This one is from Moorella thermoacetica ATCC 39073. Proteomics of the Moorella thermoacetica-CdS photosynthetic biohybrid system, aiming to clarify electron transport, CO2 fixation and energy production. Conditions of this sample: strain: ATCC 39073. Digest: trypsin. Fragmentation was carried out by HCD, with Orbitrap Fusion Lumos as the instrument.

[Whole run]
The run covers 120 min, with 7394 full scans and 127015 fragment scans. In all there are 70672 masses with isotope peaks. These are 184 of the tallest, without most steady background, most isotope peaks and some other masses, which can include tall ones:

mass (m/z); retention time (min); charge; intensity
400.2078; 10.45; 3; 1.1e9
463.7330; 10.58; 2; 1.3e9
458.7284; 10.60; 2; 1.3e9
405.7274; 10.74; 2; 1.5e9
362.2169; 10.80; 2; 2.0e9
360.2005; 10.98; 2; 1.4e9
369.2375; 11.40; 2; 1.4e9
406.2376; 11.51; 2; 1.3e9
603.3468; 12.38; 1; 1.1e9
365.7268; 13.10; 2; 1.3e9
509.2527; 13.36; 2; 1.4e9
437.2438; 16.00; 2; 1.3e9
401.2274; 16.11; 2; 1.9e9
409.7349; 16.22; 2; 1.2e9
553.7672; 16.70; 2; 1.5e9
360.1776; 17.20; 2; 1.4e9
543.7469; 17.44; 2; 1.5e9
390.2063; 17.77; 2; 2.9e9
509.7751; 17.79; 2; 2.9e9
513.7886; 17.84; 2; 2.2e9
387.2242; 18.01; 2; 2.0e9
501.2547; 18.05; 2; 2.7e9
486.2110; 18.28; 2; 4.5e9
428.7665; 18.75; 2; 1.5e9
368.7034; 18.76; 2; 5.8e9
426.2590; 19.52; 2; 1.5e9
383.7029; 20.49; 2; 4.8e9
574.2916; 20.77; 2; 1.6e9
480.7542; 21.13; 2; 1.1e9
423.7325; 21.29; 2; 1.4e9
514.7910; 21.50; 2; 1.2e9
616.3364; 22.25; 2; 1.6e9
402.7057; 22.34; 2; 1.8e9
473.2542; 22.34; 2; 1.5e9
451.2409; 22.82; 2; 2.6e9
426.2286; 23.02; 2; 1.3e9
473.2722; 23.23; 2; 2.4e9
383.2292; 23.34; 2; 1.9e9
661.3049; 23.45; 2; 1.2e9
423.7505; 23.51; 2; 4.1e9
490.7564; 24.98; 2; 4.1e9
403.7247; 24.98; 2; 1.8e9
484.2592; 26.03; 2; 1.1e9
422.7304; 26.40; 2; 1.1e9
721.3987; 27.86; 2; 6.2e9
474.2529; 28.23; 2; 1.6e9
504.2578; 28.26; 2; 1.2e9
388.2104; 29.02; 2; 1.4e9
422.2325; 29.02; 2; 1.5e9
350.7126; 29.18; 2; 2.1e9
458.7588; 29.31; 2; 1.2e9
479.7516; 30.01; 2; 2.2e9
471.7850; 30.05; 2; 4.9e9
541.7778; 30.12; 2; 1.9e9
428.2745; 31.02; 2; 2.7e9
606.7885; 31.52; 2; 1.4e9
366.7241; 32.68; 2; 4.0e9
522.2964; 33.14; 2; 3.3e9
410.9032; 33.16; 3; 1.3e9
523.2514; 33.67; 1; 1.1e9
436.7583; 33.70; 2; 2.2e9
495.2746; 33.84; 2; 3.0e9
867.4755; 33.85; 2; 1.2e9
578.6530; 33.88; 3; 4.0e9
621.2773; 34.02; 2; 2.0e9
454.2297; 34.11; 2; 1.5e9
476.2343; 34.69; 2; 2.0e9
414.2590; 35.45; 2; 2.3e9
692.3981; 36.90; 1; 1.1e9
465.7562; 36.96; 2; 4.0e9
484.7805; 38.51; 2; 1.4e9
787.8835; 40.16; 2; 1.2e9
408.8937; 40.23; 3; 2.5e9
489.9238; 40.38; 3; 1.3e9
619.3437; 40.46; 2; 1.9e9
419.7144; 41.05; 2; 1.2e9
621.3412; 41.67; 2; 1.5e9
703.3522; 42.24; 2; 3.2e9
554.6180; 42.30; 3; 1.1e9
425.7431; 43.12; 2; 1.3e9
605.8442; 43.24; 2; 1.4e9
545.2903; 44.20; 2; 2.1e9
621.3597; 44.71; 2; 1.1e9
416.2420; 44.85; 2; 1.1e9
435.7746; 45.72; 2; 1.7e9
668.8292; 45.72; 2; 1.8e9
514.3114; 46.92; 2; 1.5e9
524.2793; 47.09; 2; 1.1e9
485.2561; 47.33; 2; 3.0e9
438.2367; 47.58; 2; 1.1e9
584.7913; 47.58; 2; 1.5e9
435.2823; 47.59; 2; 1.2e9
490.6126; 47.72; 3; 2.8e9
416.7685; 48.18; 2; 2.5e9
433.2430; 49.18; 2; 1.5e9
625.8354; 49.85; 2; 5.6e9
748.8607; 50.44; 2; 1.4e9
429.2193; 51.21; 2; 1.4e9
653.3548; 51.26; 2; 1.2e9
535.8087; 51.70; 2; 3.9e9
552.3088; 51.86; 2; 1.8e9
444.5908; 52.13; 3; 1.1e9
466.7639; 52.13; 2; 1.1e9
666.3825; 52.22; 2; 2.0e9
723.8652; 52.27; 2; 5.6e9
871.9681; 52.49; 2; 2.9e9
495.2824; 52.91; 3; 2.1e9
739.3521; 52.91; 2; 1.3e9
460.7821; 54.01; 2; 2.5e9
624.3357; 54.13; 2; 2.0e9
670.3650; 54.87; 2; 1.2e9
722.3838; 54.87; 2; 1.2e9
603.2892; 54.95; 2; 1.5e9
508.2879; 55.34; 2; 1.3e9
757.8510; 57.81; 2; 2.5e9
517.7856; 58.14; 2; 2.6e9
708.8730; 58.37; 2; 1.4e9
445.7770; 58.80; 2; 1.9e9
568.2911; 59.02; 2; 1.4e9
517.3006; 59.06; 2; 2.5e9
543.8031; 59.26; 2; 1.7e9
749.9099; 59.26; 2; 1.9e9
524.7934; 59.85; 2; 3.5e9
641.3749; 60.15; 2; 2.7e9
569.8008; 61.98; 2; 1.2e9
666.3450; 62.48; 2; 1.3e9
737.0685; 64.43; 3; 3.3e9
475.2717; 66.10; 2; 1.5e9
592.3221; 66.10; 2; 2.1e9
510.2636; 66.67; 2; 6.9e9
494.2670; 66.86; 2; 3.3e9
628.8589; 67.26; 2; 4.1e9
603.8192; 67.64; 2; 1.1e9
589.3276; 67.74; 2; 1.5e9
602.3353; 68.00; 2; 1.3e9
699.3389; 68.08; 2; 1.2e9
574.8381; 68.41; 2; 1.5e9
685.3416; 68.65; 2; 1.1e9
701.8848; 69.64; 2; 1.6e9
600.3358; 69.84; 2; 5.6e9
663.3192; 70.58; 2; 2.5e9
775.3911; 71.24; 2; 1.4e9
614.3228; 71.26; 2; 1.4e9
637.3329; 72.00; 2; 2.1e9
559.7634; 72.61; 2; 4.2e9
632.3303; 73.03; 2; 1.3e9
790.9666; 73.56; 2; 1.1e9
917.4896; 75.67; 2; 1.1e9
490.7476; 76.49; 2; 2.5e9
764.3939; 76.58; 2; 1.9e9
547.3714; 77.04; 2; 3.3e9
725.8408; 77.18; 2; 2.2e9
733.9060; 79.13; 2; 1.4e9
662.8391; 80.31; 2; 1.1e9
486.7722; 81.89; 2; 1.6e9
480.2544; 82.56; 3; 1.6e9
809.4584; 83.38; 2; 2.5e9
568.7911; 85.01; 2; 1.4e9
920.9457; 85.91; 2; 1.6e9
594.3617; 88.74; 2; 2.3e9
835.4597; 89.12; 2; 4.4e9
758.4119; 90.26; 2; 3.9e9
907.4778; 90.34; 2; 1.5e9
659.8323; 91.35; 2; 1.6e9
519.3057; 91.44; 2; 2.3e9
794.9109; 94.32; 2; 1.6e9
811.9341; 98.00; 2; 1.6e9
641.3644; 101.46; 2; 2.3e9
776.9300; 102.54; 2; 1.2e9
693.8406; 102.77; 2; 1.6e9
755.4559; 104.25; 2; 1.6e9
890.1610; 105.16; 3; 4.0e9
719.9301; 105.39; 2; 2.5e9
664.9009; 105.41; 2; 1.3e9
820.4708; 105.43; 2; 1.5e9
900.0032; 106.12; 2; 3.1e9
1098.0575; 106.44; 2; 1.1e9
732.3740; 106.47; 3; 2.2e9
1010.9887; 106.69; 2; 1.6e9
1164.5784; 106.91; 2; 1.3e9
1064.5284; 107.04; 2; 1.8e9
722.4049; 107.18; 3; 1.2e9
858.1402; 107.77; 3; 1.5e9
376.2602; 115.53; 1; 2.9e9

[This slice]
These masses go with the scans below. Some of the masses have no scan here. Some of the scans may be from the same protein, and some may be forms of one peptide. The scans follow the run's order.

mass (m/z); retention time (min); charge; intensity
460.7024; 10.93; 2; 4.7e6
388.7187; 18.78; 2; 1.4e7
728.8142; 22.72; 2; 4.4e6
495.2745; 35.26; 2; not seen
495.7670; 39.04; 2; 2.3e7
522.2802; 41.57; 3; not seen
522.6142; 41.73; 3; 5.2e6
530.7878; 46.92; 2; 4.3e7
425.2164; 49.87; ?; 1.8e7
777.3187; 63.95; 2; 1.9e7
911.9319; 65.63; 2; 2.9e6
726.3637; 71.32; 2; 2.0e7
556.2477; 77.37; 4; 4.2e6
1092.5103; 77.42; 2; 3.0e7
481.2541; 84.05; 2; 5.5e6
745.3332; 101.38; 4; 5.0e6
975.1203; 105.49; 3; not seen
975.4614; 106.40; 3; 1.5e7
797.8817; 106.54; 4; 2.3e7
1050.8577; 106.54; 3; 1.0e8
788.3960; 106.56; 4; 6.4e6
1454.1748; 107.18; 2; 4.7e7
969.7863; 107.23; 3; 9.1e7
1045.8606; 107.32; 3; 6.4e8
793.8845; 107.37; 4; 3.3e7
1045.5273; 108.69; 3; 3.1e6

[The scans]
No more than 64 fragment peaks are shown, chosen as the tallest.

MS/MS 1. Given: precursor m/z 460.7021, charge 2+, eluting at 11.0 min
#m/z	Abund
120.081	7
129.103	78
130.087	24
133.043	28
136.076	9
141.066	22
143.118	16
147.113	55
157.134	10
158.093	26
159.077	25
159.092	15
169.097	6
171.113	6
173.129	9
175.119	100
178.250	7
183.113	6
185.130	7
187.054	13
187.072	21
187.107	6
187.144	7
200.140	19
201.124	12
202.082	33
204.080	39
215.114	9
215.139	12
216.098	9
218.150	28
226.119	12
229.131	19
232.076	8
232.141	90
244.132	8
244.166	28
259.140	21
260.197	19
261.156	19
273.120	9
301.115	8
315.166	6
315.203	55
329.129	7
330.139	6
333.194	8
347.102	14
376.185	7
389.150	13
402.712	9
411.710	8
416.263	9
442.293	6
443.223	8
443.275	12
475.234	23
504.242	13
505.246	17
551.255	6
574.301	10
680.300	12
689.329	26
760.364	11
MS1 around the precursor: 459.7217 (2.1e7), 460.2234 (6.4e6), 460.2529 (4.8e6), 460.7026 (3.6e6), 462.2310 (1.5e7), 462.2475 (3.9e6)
Candidates:
1. C[+57.0215]ADVC[+57.0215]PAK - 0.99
From: Pyruvate:ferredoxin oxidoreductase (Moth_0064, Q2RMD6)
What each peak is:
- 147.113: y1
- 218.150: y2
- 315.203: y3
- 475.234: y4
- 574.301: y5
- 689.329: y6
- 760.364: y7
- 232.076: b2
- 347.102: b3
- 129.103: y1-H2O
- 130.087: y1-NH3
- 200.140: y2-H2O
- 201.124: y2-NH3
- 133.043: a1
- 204.080: a2
- 329.129: internal-C[+57.0215]PA

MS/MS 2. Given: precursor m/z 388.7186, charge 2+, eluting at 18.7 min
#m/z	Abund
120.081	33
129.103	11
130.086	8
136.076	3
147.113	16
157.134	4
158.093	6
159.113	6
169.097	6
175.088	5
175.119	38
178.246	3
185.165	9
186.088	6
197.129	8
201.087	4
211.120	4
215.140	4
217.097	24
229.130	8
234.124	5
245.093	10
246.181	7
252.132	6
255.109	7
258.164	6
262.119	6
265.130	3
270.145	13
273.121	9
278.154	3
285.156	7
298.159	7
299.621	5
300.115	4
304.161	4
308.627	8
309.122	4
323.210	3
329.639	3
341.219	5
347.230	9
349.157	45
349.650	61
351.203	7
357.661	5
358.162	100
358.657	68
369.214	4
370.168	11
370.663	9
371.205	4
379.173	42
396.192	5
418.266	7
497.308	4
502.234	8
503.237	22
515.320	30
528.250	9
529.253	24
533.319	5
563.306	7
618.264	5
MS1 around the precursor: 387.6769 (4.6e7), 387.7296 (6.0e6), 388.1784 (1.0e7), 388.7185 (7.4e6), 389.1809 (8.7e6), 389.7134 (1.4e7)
Candidates:
1. FNPATVK - 0.98
From: Pyruvate:ferredoxin oxidoreductase (Moth_0064, Q2RMD6)
What each peak is:
- 147.113: y1
- 246.181: y2
- 347.230: y3
- 418.266: y4
- 515.320: y5
- 258.164: y5 2+
- 262.119: b2
- 129.103: y1-H2O
- 130.086: y1-NH3
- 497.308: y5-H2O
- 245.093: b2-NH3
- 234.124: a2
- 120.081: immonium F

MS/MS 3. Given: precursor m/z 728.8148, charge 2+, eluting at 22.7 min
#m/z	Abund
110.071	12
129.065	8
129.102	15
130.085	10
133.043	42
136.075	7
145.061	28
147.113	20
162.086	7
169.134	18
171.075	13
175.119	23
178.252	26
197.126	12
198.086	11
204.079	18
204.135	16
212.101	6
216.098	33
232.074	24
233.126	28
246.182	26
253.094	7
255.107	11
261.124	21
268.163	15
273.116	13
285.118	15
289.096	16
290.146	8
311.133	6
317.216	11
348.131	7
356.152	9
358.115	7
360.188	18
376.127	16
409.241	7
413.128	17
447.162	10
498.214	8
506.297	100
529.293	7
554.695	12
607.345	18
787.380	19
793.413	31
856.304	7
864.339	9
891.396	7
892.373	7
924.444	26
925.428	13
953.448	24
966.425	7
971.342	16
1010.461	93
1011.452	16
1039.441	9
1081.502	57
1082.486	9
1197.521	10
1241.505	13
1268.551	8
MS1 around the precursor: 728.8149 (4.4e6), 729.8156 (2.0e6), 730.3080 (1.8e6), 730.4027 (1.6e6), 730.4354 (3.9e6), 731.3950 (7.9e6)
Candidates:
1. SGAC[+57.0215]AGC[+57.0215]GETPYVK - 0.99
From: Pyruvate:ferredoxin oxidoreductase (Moth_0064, Q2RMD6)
What each peak is:
- 147.113: y1
- 246.182: y2
- 409.241: y3
- 506.297: y4
- 607.345: y5
- 793.413: y7
- 953.448: y8
- 1010.461: y9
- 1081.502: y10
- 145.061: b2
- 216.098: b3
- 376.127: b4
- 447.162: b5
- 129.102: y1-H2O
- 130.085: y1-NH3
- 198.086: b3-H2O
- 358.115: b4-H2O
- 348.131: a4
- 129.065: internal-GA
- 204.079: internal-AC[+57.0215]-CO
- 232.074: internal-AC[+57.0215]
- 233.126: internal-PY-CO
- 261.124: internal-PY
- 289.096: internal-GAC[+57.0215]
- 133.043: immonium C(cam)
- 136.075: immonium Y

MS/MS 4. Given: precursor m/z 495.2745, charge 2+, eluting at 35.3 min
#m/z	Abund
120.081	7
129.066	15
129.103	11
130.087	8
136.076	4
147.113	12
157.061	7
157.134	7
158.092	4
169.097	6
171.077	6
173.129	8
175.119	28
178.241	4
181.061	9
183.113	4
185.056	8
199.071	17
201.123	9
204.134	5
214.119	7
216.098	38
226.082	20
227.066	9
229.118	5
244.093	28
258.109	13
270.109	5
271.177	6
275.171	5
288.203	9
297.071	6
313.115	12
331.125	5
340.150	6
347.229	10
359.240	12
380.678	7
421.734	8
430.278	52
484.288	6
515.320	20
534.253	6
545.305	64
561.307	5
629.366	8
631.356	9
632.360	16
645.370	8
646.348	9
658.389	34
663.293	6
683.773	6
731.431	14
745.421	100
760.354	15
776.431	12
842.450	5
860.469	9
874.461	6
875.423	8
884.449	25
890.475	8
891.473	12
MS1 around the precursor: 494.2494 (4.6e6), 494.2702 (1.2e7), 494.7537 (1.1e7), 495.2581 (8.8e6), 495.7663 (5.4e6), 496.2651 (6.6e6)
Compared with scan 2, the neutral mass is about 213.11 Da heavier. Shared peaks include scan 2's y1, y3 and y5.
Candidates:
1. VNFNPATVK - 0.90
From: Pyruvate:ferredoxin oxidoreductase (Moth_0064, Q2RMD6)
What each peak is:
- 147.113: y1
- 347.229: y3
- 515.320: y5
- 629.366: y6
- 776.431: y7
- 890.475: y8
- 214.119: b2
- 129.103: y1-H2O
- 130.087: y1-NH3
- 201.123: y4-NH3 2+
- 120.081: immonium F
Apparently also in the isolation window: NESLDAALR (2+), giving y1 175.119, b2 244.093, y2 288.203, b3 331.125, y3 359.240, y4 430.278, y5 545.305, y6 658.389, y7 745.421, y8 874.461

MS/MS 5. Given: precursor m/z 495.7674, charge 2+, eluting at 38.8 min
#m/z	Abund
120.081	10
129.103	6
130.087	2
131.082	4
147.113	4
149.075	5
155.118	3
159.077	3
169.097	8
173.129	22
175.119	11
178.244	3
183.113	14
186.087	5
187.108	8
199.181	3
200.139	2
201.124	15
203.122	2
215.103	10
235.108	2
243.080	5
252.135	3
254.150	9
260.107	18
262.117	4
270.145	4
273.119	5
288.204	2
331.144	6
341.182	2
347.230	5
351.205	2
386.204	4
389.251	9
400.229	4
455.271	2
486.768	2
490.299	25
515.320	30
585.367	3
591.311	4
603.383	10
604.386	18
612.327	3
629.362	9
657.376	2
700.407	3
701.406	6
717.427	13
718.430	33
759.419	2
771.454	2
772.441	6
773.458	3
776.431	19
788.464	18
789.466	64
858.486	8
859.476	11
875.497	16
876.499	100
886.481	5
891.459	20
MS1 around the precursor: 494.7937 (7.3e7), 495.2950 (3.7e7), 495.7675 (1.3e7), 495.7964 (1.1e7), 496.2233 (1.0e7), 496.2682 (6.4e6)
Relative to scan 4, the neutral mass is about 0.99 Da heavier. Shared peaks include scan 4's y1, y3, y5, y6 and y7. Shifted by that mass: that scan's b2 to 215.103, y8 to 891.459.
Candidates:
1. VN[+0.9840]FNPATVK - 0.99
From: Pyruvate:ferredoxin oxidoreductase (Moth_0064, Q2RMD6)
What each peak is:
- 147.113: y1
- 347.230: y3
- 515.320: y5
- 629.362: y6
- 776.431: y7
- 891.459: y8
- 215.103: b2
- 129.103: y1-H2O
- 130.087: y1-NH3
- 201.124: y4-NH3 2+
- 187.108: a2
- 252.135: internal-PAT-H2O
- 270.145: internal-PAT
- 120.081: immonium F

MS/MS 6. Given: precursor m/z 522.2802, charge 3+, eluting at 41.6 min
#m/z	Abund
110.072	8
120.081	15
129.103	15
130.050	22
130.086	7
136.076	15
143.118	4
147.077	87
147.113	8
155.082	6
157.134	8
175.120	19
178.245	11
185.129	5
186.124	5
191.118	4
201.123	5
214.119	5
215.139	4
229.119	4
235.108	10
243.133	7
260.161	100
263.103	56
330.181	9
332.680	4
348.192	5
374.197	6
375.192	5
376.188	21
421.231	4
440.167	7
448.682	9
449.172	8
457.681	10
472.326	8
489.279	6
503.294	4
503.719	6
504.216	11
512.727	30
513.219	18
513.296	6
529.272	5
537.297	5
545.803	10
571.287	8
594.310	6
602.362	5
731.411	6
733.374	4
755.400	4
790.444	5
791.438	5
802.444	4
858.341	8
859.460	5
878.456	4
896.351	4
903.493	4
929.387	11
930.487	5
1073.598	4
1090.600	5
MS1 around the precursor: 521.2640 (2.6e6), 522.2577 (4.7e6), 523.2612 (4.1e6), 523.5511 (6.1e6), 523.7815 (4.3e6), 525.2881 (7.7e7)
Candidates:
1. VNFNPATVKGSQFR - 0.55
From: Pyruvate:ferredoxin oxidoreductase (Moth_0064, Q2RMD6), if the peptide is right
What each peak is:
- 175.120: y1
- 594.310: y5
- 1090.600: y10
- 545.803: y10 2+
- 733.374: y13 2+
- 214.119: b2
- 537.297: y10-NH3 2+
- 186.124: a2
- 120.081: immonium F

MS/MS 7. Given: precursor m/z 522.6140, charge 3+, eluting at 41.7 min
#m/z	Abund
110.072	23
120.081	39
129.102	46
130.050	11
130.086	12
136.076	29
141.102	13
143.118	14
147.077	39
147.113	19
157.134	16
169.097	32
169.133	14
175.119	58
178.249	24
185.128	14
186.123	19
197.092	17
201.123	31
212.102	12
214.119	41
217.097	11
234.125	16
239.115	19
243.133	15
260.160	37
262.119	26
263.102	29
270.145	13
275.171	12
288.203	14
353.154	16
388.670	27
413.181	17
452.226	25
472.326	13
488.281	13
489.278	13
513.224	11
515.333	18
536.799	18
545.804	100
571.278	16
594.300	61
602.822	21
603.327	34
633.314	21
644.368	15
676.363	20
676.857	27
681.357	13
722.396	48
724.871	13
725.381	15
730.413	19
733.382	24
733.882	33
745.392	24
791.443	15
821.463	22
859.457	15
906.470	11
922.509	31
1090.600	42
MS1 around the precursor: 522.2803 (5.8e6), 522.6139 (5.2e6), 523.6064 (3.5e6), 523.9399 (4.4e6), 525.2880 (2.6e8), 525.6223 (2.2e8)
Candidates:
1. VNFNPATVKGSQFR selected as M+1 - 0.99
From: Pyruvate:ferredoxin oxidoreductase (Moth_0064, Q2RMD6)
What each peak is:
- 175.119: y1
- 594.300: y5
- 722.396: y6
- 821.463: y7
- 922.509: y8
- 1090.600: y10
- 545.804: y10 2+
- 602.822: y11 2+
- 676.363: y12 2+
- 733.382: y13 2+
- 214.119: b2
- 536.799: y10-H2O 2+
- 724.871: y13-NH3 2+
- 197.092: b2-NH3
- 186.123: a2
- 270.145: internal-PAT
- 120.081: immonium F
- 603.327: y11 2+ M+1
- 733.882: y13 2+ M+1

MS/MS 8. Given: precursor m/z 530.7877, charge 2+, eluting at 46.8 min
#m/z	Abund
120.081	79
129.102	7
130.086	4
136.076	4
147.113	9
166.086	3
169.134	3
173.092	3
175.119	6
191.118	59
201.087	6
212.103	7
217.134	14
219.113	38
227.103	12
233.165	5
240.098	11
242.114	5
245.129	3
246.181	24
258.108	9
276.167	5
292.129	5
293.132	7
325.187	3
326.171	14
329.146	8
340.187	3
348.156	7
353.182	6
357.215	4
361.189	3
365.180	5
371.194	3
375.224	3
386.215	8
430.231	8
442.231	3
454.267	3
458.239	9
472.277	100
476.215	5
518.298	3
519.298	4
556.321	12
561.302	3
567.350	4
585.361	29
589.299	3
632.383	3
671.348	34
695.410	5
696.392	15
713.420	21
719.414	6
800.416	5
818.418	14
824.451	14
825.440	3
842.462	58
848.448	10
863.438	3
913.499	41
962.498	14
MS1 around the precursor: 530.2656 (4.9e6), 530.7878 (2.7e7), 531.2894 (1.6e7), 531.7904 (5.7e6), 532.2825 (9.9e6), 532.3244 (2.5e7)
Candidates:
1. FAEQLPEVK - 0.99
From: Pyruvate:ferredoxin oxidoreductase (Moth_0064, Q2RMD6)
What each peak is:
- 147.113: y1
- 246.181: y2
- 375.224: y3
- 472.277: y4
- 585.361: y5
- 713.420: y6
- 357.215: y6 2+
- 842.462: y7
- 913.499: y8
- 219.113: b2
- 348.156: b3
- 476.215: b4
- 589.299: b5
- 129.102: y1-H2O
- 130.086: y1-NH3
- 454.267: y4-H2O
- 567.350: y5-H2O
- 695.410: y6-H2O
- 696.392: y6-NH3
- 824.451: y7-H2O
- 825.440: y7-NH3
- 191.118: a2
- 561.302: a5
- 173.092: internal-AE-CO
- 201.087: internal-AE
- 227.103: internal-PE
- 240.098: internal-EQ-H2O
- 258.108: internal-EQ
- 326.171: internal-PEV
- 329.146: internal-AEQ
- 340.187: internal-LPE
- 353.182: internal-EQL-H2O
- 371.194: internal-EQL
- 442.231: internal-AEQL
- 120.081: immonium F

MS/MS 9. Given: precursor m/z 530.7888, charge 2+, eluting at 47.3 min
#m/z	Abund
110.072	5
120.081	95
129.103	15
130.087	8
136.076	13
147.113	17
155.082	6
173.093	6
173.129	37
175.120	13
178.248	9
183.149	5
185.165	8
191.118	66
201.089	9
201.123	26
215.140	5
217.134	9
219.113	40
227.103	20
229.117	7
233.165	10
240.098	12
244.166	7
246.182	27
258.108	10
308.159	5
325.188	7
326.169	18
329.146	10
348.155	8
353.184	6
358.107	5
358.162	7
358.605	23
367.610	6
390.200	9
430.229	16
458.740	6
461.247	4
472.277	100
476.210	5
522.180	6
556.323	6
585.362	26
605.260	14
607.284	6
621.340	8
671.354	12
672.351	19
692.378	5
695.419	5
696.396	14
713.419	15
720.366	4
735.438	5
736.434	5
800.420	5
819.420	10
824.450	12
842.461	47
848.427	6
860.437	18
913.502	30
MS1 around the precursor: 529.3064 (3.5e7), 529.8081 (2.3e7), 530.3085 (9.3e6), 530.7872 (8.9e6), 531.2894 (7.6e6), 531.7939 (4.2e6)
Same precursor as scan 8 and at about the same time. Shared peaks include scan 8's b4, y1, y2, y4, y5, y6, y7 and y8.
Candidates:
1. FAEQLPEVK - 0.99
From: Pyruvate:ferredoxin oxidoreductase (Moth_0064, Q2RMD6)
What each peak is:
- 147.113: y1
- 246.182: y2
- 472.277: y4
- 585.362: y5
- 713.419: y6
- 842.461: y7
- 913.502: y8
- 219.113: b2
- 348.155: b3
- 476.210: b4
- 129.103: y1-H2O
- 130.087: y1-NH3
- 696.396: y6-NH3
- 824.450: y7-H2O
- 191.118: a2
- 173.093: internal-AE-CO
- 201.089: internal-AE
- 201.123: internal-EV-CO
- 227.103: internal-PE
- 229.117: internal-EV
- 240.098: internal-EQ-H2O
- 258.108: internal-EQ
- 308.159: internal-PEV-H2O
- 326.169: internal-PEV
- 329.146: internal-AEQ
- 120.081: immonium F

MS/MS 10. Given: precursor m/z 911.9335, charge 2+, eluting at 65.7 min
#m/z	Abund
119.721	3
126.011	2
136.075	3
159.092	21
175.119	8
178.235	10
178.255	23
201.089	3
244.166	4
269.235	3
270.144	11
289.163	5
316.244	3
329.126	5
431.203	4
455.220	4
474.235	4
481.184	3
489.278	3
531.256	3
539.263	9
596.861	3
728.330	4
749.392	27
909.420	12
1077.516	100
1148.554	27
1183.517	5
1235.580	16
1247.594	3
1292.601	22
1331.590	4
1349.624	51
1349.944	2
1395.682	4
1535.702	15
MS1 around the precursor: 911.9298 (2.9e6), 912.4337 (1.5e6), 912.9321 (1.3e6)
Candidates:
1. SSIWGGSAPAC[+57.0215]PYTVNR - 0.99
From: Pyruvate:ferredoxin oxidoreductase (Moth_0064, Q2RMD6)
What each peak is:
- 175.119: y1
- 289.163: y2
- 489.278: y4
- 749.392: y6
- 909.420: y7
- 1077.516: y9
- 539.263: y9 2+
- 1148.554: y10
- 1235.580: y11
- 1292.601: y12
- 1349.624: y13
- 1535.702: y14
- 474.235: b4
- 531.256: b5
- 270.144: b3-H2O
- 728.330: b8-H2O
- 329.126: internal-PAC[+57.0215]
- 136.075: immonium Y
- 159.092: immonium W

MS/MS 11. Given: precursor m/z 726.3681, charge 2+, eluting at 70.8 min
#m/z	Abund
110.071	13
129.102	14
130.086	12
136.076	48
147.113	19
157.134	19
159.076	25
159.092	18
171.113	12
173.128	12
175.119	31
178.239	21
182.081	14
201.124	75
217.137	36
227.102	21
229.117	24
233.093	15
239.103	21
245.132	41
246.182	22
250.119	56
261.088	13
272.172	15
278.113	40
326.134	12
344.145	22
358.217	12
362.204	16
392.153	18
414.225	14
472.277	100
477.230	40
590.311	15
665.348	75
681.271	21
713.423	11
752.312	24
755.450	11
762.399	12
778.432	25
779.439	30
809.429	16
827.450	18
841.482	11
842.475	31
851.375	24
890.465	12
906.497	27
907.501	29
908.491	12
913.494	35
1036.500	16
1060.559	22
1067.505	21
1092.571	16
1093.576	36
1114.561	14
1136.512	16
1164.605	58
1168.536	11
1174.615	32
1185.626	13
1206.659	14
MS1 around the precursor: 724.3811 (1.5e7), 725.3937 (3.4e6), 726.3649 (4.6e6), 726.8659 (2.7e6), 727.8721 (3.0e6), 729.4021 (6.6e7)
Compared with scan 9, this peptide measures about 391.16 Da heavier. The peaks in common include that scan's y1, y2, y4, y6, y7 and y8.
Candidates:
1. NYNFAEQLPEVK - 0.90
From: Pyruvate:ferredoxin oxidoreductase (Moth_0064, Q2RMD6)
What each peak is:
- 147.113: y1
- 246.182: y2
- 472.277: y4
- 713.423: y6
- 842.475: y7
- 913.494: y8
- 1060.559: y9
- 1174.615: y10
- 278.113: b2
- 392.153: b3
- 129.102: y1-H2O
- 130.086: y1-NH3
- 261.088: b2-NH3
- 250.119: a2
- 136.076: immonium Y

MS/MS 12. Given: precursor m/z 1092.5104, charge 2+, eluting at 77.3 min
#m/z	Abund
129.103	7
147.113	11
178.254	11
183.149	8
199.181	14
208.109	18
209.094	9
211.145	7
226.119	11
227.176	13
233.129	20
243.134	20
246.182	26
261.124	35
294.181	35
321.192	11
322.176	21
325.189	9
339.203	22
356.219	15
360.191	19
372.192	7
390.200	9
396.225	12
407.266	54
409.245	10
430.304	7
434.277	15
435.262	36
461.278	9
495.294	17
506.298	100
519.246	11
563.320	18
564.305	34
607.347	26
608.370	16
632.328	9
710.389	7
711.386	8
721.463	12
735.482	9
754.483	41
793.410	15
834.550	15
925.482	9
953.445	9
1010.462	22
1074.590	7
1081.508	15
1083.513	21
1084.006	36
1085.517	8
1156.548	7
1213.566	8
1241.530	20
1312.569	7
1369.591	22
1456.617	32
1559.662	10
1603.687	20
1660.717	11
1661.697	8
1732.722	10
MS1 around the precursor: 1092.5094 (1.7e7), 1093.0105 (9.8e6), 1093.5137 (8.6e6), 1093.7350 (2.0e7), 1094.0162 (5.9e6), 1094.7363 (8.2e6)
Relative to scan 3, this peptide measures about 727.39 Da heavier. The peaks in common include scan 3's y2, y3, y4, y5, y7, y8, y9 and y10.
Candidates:
1. QPLLEFSGAC[+57.0215]AGC[+57.0215]GETPYVK - 0.99
From: Pyruvate:ferredoxin oxidoreductase (Moth_0064, Q2RMD6)
What each peak is:
- 147.113: y1
- 246.182: y2
- 409.245: y3
- 506.298: y4
- 607.347: y5
- 793.410: y7
- 953.445: y8
- 1010.462: y9
- 1081.508: y10
- 1241.530: y11
- 1312.569: y12
- 1369.591: y13
- 1456.617: y14
- 1603.687: y15
- 1732.722: y16
- 226.119: b2
- 339.203: b3
- 129.103: y1-H2O
- 208.109: b2-H2O
- 209.094: b2-NH3
- 321.192: b3-H2O
- 322.176: b3-NH3
- 434.277: b4-H2O
- 435.262: b4-NH3
- 563.320: b5-H2O
- 564.305: b5-NH3
- 710.389: b6-H2O
- 925.482: b9-H2O
- 1085.517: b10-H2O
- 1156.548: b11-H2O
- 1213.566: b12-H2O
- 1559.662: b15-H2O
- 1660.717: b16-H2O
- 1661.697: b16-NH3
- 1083.513: precursor-H2O 2+
- 1084.006: precursor-NH3 2+
- 183.149: internal-PL-CO
- 199.181: internal-LL-CO
- 211.145: internal-PL
- 227.176: internal-LL
- 233.129: internal-PY-CO
- 243.134: internal-LE
- 261.124: internal-PY
- 356.219: internal-LLE
- 360.191: internal-PYV
- 372.192: internal-LEF-H2O
- 390.200: internal-LEF

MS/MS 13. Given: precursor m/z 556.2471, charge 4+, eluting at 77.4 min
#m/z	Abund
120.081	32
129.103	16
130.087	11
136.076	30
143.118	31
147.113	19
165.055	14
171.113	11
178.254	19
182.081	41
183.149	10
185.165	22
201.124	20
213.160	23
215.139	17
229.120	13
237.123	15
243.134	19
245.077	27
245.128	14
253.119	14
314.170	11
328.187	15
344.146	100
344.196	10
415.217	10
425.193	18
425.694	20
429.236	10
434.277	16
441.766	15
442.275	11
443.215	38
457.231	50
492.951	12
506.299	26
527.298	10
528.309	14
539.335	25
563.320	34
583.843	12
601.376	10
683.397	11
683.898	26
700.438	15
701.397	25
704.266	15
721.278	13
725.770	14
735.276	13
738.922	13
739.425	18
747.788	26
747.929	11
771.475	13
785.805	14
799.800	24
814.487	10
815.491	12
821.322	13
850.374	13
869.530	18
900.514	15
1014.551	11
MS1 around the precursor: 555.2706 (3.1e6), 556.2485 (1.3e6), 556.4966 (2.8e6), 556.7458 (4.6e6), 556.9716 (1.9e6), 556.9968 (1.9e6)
Candidates:
1. QPLLEFSGAC[+57.0215]AGC[+57.0215]GETPYVK + a potassium ion in place of a proton (+37.956 Da) (site open) - 0.40
From: Pyruvate:ferredoxin oxidoreductase (Moth_0064, Q2RMD6), if the peptide is right
What each peak is:
- 147.113: y1
- 506.299: y4
- 704.266: y13 2+
- 747.788: y14 2+
- 821.322: y15 2+
- 129.103: y1-H2O
- 130.087: y1-NH3
- 434.277: b4-H2O
- 563.320: b5-H2O
- 120.081: immonium F
- 136.076: immonium Y

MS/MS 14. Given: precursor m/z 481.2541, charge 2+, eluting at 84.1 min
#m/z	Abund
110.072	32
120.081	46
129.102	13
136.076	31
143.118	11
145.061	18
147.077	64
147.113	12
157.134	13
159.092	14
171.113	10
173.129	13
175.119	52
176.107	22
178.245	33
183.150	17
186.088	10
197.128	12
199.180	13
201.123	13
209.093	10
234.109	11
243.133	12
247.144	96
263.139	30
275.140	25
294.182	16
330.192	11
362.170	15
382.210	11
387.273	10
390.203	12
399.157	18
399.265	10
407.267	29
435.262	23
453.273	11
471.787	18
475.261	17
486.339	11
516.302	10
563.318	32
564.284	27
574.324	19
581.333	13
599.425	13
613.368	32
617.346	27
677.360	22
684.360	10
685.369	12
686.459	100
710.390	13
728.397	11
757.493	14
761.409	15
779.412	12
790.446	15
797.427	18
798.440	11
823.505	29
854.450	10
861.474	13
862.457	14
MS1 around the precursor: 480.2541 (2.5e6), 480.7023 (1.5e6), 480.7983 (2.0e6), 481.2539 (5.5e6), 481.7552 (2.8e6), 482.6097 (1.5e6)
Candidates:
1. QPLLEFSGA - 0.60
From: Pyruvate:ferredoxin oxidoreductase (Moth_0064, Q2RMD6), if the peptide is right
What each peak is:
- 147.077: y2
- 234.109: y3
- 581.333: b5
- 728.397: b6
- 209.093: b2-NH3
- 435.262: b4-NH3
- 563.318: b5-H2O
- 710.390: b6-H2O
- 797.427: b7-H2O
- 854.450: b8-H2O
- 120.081: immonium F

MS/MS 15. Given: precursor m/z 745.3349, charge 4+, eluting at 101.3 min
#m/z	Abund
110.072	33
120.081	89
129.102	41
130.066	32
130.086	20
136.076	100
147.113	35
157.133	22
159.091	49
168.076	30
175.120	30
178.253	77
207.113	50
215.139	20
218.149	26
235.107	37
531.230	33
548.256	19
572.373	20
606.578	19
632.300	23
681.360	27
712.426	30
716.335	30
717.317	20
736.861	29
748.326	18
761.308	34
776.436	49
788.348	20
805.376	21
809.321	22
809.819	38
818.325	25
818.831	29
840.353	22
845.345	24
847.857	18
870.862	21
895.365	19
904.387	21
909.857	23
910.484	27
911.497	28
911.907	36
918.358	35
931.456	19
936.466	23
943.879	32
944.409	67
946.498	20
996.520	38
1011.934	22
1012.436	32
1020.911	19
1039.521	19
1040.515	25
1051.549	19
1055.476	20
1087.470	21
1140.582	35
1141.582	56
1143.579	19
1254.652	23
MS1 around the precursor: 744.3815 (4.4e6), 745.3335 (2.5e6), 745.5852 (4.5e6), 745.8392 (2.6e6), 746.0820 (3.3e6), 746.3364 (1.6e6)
Candidates:
1. QGHGPAWASSLFEDNAEFGYGM[+15.9949]ALAVAK, carrying a potassium ion in place of a proton (+37.956 Da) at an undetermined site - 0.40
From: Pyruvate:ferredoxin oxidoreductase (Moth_0064, Q2RMD6), if the peptide is right
What each peak is:
- 147.113: y1
- 218.149: y2
- 572.373: y6
- 776.436: y8
- 996.520: y10
- 1143.579: y11
- 1087.470: y20 2+
- 548.256: b6
- 805.376: b8
- 761.308: b14 2+
- 818.325: b15 2+
- 918.358: b17 2+
- 129.102: y1-H2O
- 130.086: y1-NH3
- 1055.476: y20-CH4SO 2+
- 168.076: b2-H2O
- 531.230: b6-NH3
- 716.335: b7-H2O
- 717.317: b7-NH3
- 788.348: b8-NH3
- 809.321: b15-H2O 2+
- 809.819: b15-NH3 2+
- 845.345: b16-NH3 2+
- 909.857: b17-NH3 2+
- 110.072: immonium H
- 120.081: immonium F
- 136.076: immonium Y
- 159.091: immonium W
- 818.831: b15 2+ M+1

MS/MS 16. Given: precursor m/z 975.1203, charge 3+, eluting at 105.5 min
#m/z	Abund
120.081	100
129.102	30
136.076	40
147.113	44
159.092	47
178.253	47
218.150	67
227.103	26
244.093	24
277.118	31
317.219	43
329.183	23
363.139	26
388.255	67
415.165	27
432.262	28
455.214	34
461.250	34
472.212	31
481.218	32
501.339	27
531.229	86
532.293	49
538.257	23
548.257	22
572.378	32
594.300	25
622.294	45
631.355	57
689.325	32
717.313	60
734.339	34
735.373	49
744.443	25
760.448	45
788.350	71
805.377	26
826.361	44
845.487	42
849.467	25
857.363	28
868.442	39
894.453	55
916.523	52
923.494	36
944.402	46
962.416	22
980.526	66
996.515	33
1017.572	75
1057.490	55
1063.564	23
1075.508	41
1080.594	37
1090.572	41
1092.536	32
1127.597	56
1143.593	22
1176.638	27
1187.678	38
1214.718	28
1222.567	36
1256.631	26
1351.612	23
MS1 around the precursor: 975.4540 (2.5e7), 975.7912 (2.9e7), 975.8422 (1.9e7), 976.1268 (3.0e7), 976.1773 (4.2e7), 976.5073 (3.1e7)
Candidates:
1. [-17.0265]-QGHGPAWASSLFEDNAEFGYGM[+15.9949]ALAVAK - 0.99
From: Pyruvate:ferredoxin oxidoreductase (Moth_0064, Q2RMD6)
What each peak is:
- 147.113: y1
- 218.150: y2
- 317.219: y3
- 388.255: y4
- 501.339: y5
- 572.378: y6
- 996.515: y10
- 1143.593: y11
- 363.139: b4
- 531.229: b6
- 717.313: b7
- 788.350: b8
- 962.416: b10
- 1075.508: b11
- 538.257: b11 2+
- 1222.567: b12
- 1351.612: b13
- 826.361: b16 2+
- 129.102: y1-H2O
- 857.363: b9-H2O
- 944.402: b10-H2O
- 1057.490: b11-H2O
- 277.118: internal-FE
- 120.081: immonium F
- 136.076: immonium Y
- 159.092: immonium W

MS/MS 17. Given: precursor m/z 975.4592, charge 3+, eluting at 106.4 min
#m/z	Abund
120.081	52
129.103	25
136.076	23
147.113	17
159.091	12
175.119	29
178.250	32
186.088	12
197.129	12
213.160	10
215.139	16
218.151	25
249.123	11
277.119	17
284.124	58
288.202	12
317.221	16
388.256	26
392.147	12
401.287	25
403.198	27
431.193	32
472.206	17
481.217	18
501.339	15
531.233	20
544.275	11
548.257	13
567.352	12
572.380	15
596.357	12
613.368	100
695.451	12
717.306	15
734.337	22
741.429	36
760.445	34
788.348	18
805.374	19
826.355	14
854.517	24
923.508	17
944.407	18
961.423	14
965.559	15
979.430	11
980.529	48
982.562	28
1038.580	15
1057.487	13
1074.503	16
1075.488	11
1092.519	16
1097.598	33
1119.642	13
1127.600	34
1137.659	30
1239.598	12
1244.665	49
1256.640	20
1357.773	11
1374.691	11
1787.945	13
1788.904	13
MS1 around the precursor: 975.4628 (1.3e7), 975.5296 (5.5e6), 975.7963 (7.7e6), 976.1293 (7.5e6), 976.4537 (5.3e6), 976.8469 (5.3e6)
Compared with scan 16, this peptide measures about 1.02 Da heavier. Recurring here: that scan's y1, y2, y3, y4, y5 and y6.
Candidates:
1. QGHGPAWASSLFEDNAEFGYGMALAVAK - 0.99
From: Pyruvate:ferredoxin oxidoreductase (Moth_0064, Q2RMD6)
What each peak is:
- 147.113: y1
- 218.151: y2
- 317.221: y3
- 388.256: y4
- 501.339: y5
- 572.380: y6
- 760.445: y8
- 923.508: y9
- 980.529: y10
- 1127.600: y11
- 1256.640: y12
- 186.088: b2
- 548.257: b6
- 734.337: b7
- 805.374: b8
- 403.198: b8 2+
- 979.430: b10
- 1092.519: b11
- 1239.598: b12
- 129.103: y1-H2O
- 531.233: b6-NH3
- 717.306: b7-NH3
- 788.348: b8-NH3
- 961.423: b10-H2O
- 481.217: b10-H2O 2+
- 1074.503: b11-H2O
- 1075.488: b11-NH3
- 826.355: b16-NH3 2+
- 249.123: internal-FE-CO
- 277.119: internal-FE
- 392.147: internal-FED
- 120.081: immonium F
- 136.076: immonium Y
- 159.091: immonium W
Apparently also in the isolation window: EIAEKPLGTVVPADFIFDQLQPDLLR (3+), giving y1 175.119, y2 288.202, y3 401.287, y5 613.368, y6 741.429, y7 854.517, b10 1038.580, y9 1097.598, b11 1137.659, y10 1244.665, y15 1787.945

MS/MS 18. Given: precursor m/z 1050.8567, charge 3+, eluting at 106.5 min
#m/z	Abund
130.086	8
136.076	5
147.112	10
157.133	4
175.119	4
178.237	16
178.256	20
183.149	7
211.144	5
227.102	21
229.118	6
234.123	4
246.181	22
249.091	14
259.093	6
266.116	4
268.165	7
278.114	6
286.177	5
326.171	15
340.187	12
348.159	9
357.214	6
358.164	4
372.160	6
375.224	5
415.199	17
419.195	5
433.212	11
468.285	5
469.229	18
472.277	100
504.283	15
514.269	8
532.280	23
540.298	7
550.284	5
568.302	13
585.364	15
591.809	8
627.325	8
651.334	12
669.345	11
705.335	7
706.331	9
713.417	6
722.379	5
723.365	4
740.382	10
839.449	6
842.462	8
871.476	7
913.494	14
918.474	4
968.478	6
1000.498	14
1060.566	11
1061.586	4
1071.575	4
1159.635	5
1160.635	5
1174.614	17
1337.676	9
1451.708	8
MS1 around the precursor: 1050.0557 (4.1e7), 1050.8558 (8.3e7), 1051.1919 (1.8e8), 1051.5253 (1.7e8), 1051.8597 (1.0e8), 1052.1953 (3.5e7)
Relative to scan 11, this peptide measures about 1698.83 Da heavier. Shared peaks include scan 11's y1, y2, y4, y6, y7, y8, y9 and y10.
Candidates:
1. ALTM[+15.9949]VPLEEVTAVEEANYNFAEQLPEVK - 0.99
From: Pyruvate:ferredoxin oxidoreductase (Moth_0064, Q2RMD6)
What each peak is:
- 147.112: y1
- 246.181: y2
- 375.224: y3
- 472.277: y4
- 585.364: y5
- 713.417: y6
- 357.214: y6 2+
- 842.462: y7
- 913.494: y8
- 1060.566: y9
- 1174.614: y10
- 1337.676: y11
- 669.345: y11 2+
- 1451.708: y12
- 286.177: b3
- 433.212: b4
- 532.280: b5
- 1000.498: b9
- 130.086: y1-NH3
- 268.165: b3-H2O
- 415.199: b4-H2O
- 468.285: b5-CH4SO
- 514.269: b5-H2O
- 157.133: a2
- 504.283: a5
- 183.149: internal-PL-CO
- 211.144: internal-PL
- 227.102: internal-PE
- 229.118: internal-EV
- 249.091: internal-TM[+15.9949]
- 259.093: internal-EE
- 278.114: internal-NY
- 326.171: internal-PEV
- 340.187: internal-PLE
- 348.159: internal-TM[+15.9949]V
- 358.164: internal-EEV
- 469.229: internal-PLEE
- 568.302: internal-PLEEV
- 136.076: immonium Y

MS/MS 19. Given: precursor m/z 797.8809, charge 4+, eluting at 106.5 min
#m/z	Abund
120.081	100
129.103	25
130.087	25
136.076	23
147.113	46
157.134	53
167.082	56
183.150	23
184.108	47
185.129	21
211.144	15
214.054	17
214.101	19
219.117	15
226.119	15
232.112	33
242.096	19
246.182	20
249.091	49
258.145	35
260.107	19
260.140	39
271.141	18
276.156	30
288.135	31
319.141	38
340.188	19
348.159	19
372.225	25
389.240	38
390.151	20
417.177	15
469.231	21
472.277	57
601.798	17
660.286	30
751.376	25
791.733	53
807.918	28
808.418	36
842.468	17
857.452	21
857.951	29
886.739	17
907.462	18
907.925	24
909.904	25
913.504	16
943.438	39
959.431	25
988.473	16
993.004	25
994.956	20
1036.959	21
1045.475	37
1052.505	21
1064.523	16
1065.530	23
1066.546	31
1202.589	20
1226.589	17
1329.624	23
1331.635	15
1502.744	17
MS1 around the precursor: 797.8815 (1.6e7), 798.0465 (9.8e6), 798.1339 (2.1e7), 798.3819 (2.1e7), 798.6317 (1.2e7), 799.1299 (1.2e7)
Candidates:
1. ALTM[+15.9949]VPLEEVTAVEEANYNFAEQLPEVK with a calcium ion in place of two protons (+37.947 Da); the site is not settled - 0.40
From: Pyruvate:ferredoxin oxidoreductase (Moth_0064, Q2RMD6), if the peptide is right
What each peak is:
- 147.113: y1
- 246.182: y2
- 472.277: y4
- 842.468: y7
- 913.504: y8
- 909.904: y15 2+
- 959.431: y16 2+
- 994.956: y17 2+
- 1045.475: y18 2+
- 185.129: b2
- 129.103: y1-H2O
- 130.087: y1-NH3
- 1036.959: y18-NH3 2+
- 157.134: a2
- 340.188: internal-PLE
- 348.159: internal-TM[+15.9949]V
- 469.231: internal-PLEE
- 120.081: immonium F
- 136.076: immonium Y

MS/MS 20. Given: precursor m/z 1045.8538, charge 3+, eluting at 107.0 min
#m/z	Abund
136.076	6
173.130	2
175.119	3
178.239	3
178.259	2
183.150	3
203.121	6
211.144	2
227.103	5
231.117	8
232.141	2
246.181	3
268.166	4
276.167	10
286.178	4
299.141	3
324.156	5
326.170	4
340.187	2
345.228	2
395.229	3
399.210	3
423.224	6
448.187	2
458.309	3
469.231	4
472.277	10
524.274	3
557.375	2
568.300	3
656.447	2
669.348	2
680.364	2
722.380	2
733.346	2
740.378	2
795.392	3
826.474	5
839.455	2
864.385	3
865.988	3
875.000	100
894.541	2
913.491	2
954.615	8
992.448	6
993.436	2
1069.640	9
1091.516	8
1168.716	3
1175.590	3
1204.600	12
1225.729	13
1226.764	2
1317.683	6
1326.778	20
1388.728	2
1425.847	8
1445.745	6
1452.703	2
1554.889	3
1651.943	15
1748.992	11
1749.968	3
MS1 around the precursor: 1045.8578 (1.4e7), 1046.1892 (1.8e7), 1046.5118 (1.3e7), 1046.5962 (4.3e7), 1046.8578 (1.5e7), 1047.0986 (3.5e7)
Compared with scan 18, the neutral mass is about 15.01 Da lighter. The peaks in common include that scan's b3, y2, y4 and y8.
Candidates:
1. ALTMVPLEEVTAVEEANYN[+0.9840]FAEQLPEVK - 0.50
2. ALTMVPLEEVTAVEEAN[+0.9840]YNFAEQLPEVK - 0.05
The peaks do not settle the modification site.
From: Pyruvate:ferredoxin oxidoreductase (Moth_0064, Q2RMD6), if the peptide is right
What each peak is (best match):
- 246.181: y2
- 472.277: y4
- 913.491: y8
- 1175.590: y10
- 1452.703: y12
- 286.178: b3
- 268.166: b3-H2O
- 399.210: b4-H2O
- 136.076: immonium Y

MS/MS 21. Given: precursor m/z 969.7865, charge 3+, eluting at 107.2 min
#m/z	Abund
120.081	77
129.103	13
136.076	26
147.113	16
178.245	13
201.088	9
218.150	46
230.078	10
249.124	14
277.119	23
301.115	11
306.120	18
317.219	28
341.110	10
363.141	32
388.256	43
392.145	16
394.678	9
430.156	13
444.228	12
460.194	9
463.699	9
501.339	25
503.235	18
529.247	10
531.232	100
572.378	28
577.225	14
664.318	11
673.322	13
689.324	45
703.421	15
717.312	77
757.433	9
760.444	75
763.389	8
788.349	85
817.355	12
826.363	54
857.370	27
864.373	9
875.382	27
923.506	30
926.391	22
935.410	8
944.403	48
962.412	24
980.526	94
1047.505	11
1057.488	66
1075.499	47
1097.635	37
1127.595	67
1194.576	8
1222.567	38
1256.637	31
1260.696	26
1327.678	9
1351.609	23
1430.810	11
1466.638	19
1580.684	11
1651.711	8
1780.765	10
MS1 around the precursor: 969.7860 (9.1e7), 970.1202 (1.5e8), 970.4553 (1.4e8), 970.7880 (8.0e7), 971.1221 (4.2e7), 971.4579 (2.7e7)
Relative to scan 16, this peptide measures about 16.00 Da lighter. Shared peaks include scan 16's b13, b16 2+, y1, y2, y3, y4, y5 and y6. Shifted by that mass: scan 16's y10 to 980.526, y11 to 1127.595.
Candidates:
1. [-17.0265]-QGHGPAWASSLFEDNAEFGYGMALAVAK - 0.99
From: Pyruvate:ferredoxin oxidoreductase (Moth_0064, Q2RMD6)
What each peak is:
- 147.113: y1
- 218.150: y2
- 317.219: y3
- 388.256: y4
- 501.339: y5
- 572.378: y6
- 703.421: y7
- 760.444: y8
- 923.506: y9
- 980.526: y10
- 1127.595: y11
- 1256.637: y12
- 1327.678: y13
- 306.120: b3
- 363.141: b4
- 460.194: b5
- 531.232: b6
- 717.312: b7
- 788.349: b8
- 394.678: b8 2+
- 875.382: b9
- 962.412: b10
- 1075.499: b11
- 1222.567: b12
- 1351.609: b13
- 1466.638: b14
- 1580.684: b15
- 1651.711: b16
- 826.363: b16 2+
- 1780.765: b17
- 129.103: y1-H2O
- 857.370: b9-H2O
- 944.403: b10-H2O
- 1057.488: b11-H2O
- 529.247: b11-H2O 2+
- 817.355: b16-H2O 2+
- 503.235: a6
- 1047.505: a11
- 1194.576: a12
- 201.088: internal-AE
- 230.078: internal-DN
- 249.124: internal-FE-CO
- 277.119: internal-FE
- 301.115: internal-DNA
- 392.145: internal-FED
- 430.156: internal-EDNA
- 120.081: immonium F
- 136.076: immonium Y

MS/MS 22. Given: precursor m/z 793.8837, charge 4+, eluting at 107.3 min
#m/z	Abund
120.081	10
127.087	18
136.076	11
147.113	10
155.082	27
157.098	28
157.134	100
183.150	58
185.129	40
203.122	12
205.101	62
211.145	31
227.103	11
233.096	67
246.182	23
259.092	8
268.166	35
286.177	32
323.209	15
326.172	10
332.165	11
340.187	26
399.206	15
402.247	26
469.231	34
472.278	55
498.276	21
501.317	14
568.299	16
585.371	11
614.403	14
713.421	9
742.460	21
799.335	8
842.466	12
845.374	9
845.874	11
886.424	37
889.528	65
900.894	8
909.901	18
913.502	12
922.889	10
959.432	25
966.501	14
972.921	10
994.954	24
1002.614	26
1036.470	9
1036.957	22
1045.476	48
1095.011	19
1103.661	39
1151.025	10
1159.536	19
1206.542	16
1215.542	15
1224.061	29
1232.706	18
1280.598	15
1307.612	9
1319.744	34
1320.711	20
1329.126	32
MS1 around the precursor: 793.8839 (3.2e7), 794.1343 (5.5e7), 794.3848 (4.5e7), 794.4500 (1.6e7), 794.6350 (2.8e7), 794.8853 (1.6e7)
Against scan 18, this peptide measures about 21.96 Da heavier. The peaks in common include scan 18's b3, y1, y2, y4, y6, y7 and y8.
Candidates:
1. ALTMVPLEEVTAVEEANYNFAEQLPEVK with a calcium ion in place of two protons (+37.947 Da); the site is not settled - 0.90
From: Pyruvate:ferredoxin oxidoreductase (Moth_0064, Q2RMD6)
What each peak is:
- 147.113: y1
- 246.182: y2
- 472.278: y4
- 713.421: y6
- 842.466: y7
- 913.502: y8
- 845.374: y14 2+
- 909.901: y15 2+
- 959.432: y16 2+
- 994.954: y17 2+
- 1045.476: y18 2+
- 1095.011: y19 2+
- 1159.536: y20 2+
- 1224.061: y21 2+
- 1280.598: y22 2+
- 1329.126: y23 2+
- 185.129: b2
- 286.177: b3
- 900.894: y15-H2O 2+
- 1036.470: y18-H2O 2+
- 1036.957: y18-NH3 2+
- 1151.025: y20-NH3 2+
- 1215.542: y21-NH3 2+
- 268.166: b3-H2O
- 399.206: b4-H2O
- 498.276: b5-H2O
- 966.501: b9-H2O
- 157.134: a2
- 183.150: internal-PL-CO
- 205.101: internal-TM-CO
- 211.145: internal-PL
- 227.103: internal-PE
- 233.096: internal-TM
- 259.092: internal-EE
- 326.172: internal-PEV
- 332.165: internal-TMV
- 340.187: internal-PLE
- 469.231: internal-PLEE
- 568.299: internal-PLEEV
- 120.081: immonium F
- 136.076: immonium Y
- 845.874: y14 2+ M+1

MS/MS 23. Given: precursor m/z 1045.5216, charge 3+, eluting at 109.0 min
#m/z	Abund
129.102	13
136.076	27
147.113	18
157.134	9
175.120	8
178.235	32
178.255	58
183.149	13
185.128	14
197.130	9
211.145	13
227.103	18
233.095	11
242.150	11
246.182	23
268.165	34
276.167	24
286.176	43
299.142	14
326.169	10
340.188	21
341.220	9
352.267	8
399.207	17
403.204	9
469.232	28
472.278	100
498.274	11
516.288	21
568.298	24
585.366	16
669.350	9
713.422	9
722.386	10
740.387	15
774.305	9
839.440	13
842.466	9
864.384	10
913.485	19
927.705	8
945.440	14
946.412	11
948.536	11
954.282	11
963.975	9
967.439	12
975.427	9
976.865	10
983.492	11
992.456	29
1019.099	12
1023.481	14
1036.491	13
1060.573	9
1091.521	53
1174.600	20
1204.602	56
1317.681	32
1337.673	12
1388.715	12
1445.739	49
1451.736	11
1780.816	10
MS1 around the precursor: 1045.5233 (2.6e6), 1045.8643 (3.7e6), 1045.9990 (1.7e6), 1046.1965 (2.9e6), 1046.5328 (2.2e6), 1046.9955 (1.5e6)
Against scan 18, this peptide measures about 16.01 Da lighter. The peaks in common include that scan's y6, y7, y8, y9, y10, y11, y11 2+ and y12. Shifted by that mass: that scan's b5 to 516.288.
Candidates:
1. ALTMVPLEEVTAVEEANYNFAEQLPEVK - 0.99
From: Pyruvate:ferredoxin oxidoreductase (Moth_0064, Q2RMD6)
What each peak is:
- 147.113: y1
- 246.182: y2
- 472.278: y4
- 585.366: y5
- 713.422: y6
- 842.466: y7
- 913.485: y8
- 1060.573: y9
- 1174.600: y10
- 1337.673: y11
- 669.350: y11 2+
- 1451.736: y12
- 1780.816: y15
- 185.128: b2
- 286.176: b3
- 516.288: b5
- 129.102: y1-H2O
- 268.165: b3-H2O
- 399.207: b4-H2O
- 498.274: b5-H2O
- 157.134: a2
- 340.188: internal-PLE
- 469.232: internal-PLEE
- 568.298: internal-PLEEV
- 136.076: immonium Y
Apparently also in the isolation window: YYDGFGAIIVQMNVEDTR (2+), giving y1 175.120, y2 276.167, y8 992.456, y9 1091.521, y10 1204.602, y11 1317.681, y13 1445.739

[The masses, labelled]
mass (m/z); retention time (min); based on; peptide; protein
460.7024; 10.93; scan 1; C[+57.0215]ADVC[+57.0215]PAK; Moth_0064
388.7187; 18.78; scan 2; FNPATVK; Moth_0064
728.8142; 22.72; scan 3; SGAC[+57.0215]AGC[+57.0215]GETPYVK; Moth_0064
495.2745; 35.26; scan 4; VNFNPATVK; Moth_0064
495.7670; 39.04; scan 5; VN[+0.9840]FNPATVK; Moth_0064
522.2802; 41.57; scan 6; VNFNPATVKGSQFR (uncertain); Moth_0064, if the peptide is right
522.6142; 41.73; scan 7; VNFNPATVKGSQFR selected as M+1; Moth_0064
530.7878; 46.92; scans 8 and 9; FAEQLPEVK; Moth_0064
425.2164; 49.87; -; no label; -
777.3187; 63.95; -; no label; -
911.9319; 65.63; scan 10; SSIWGGSAPAC[+57.0215]PYTVNR; Moth_0064
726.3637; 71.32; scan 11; NYNFAEQLPEVK; Moth_0064
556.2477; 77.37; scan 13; QPLLEFSGAC[+57.0215]AGC[+57.0215]GETPYVK with a potassium ion in place of a proton (+37.956 Da) (unlocalised) (only a guess); Moth_0064, if the peptide is right
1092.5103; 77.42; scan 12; QPLLEFSGAC[+57.0215]AGC[+57.0215]GETPYVK; Moth_0064
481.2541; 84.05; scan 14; QPLLEFSGA (uncertain); Moth_0064, if the peptide is right
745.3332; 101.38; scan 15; QGHGPAWASSLFEDNAEFGYGM[+15.9949]ALAVAK with a potassium ion in place of a proton (+37.956 Da) (unlocalised) (only a guess); Moth_0064, if the peptide is right
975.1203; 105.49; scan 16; [-17.0265]-QGHGPAWASSLFEDNAEFGYGM[+15.9949]ALAVAK; Moth_0064
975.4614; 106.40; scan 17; QGHGPAWASSLFEDNAEFGYGMALAVAK; Moth_0064
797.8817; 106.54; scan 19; ALTM[+15.9949]VPLEEVTAVEEANYNFAEQLPEVK plus a calcium ion in place of two protons (+37.947 Da), site not determined (only a guess); Moth_0064, if the peptide is right
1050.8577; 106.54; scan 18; ALTM[+15.9949]VPLEEVTAVEEANYNFAEQLPEVK; Moth_0064
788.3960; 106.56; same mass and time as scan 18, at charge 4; ALTM[+15.9949]VPLEEVTAVEEANYNFAEQLPEVK; Moth_0064
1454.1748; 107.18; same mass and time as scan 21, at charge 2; [-17.0265]-QGHGPAWASSLFEDNAEFGYGMALAVAK; Moth_0064
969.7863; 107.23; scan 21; [-17.0265]-QGHGPAWASSLFEDNAEFGYGMALAVAK; Moth_0064
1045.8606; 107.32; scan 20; ALTMVPLEEVTAVEEANYN[+0.9840]FAEQLPEVK (uncertain); Moth_0064, if the peptide is right
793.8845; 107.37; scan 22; ALTMVPLEEVTAVEEANYNFAEQLPEVK with a calcium ion in place of two protons (+37.947 Da) (unlocalised); Moth_0064
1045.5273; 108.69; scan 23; ALTMVPLEEVTAVEEANYNFAEQLPEVK; Moth_0064

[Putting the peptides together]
- Scans 1, 2, 3, 4, 5, 7, 8, 9, 10, 11, 12, 16, 17, 18, 21, 22 and 23: 11 peptides of Pyruvate:ferredoxin oxidoreductase (Moth_0064, Q2RMD6). These scans cover residues 748-755, 758-819 and 838-882 of its 1171 residues. Scans 6, 13, 14, 15, 19 and 20 may belong here too.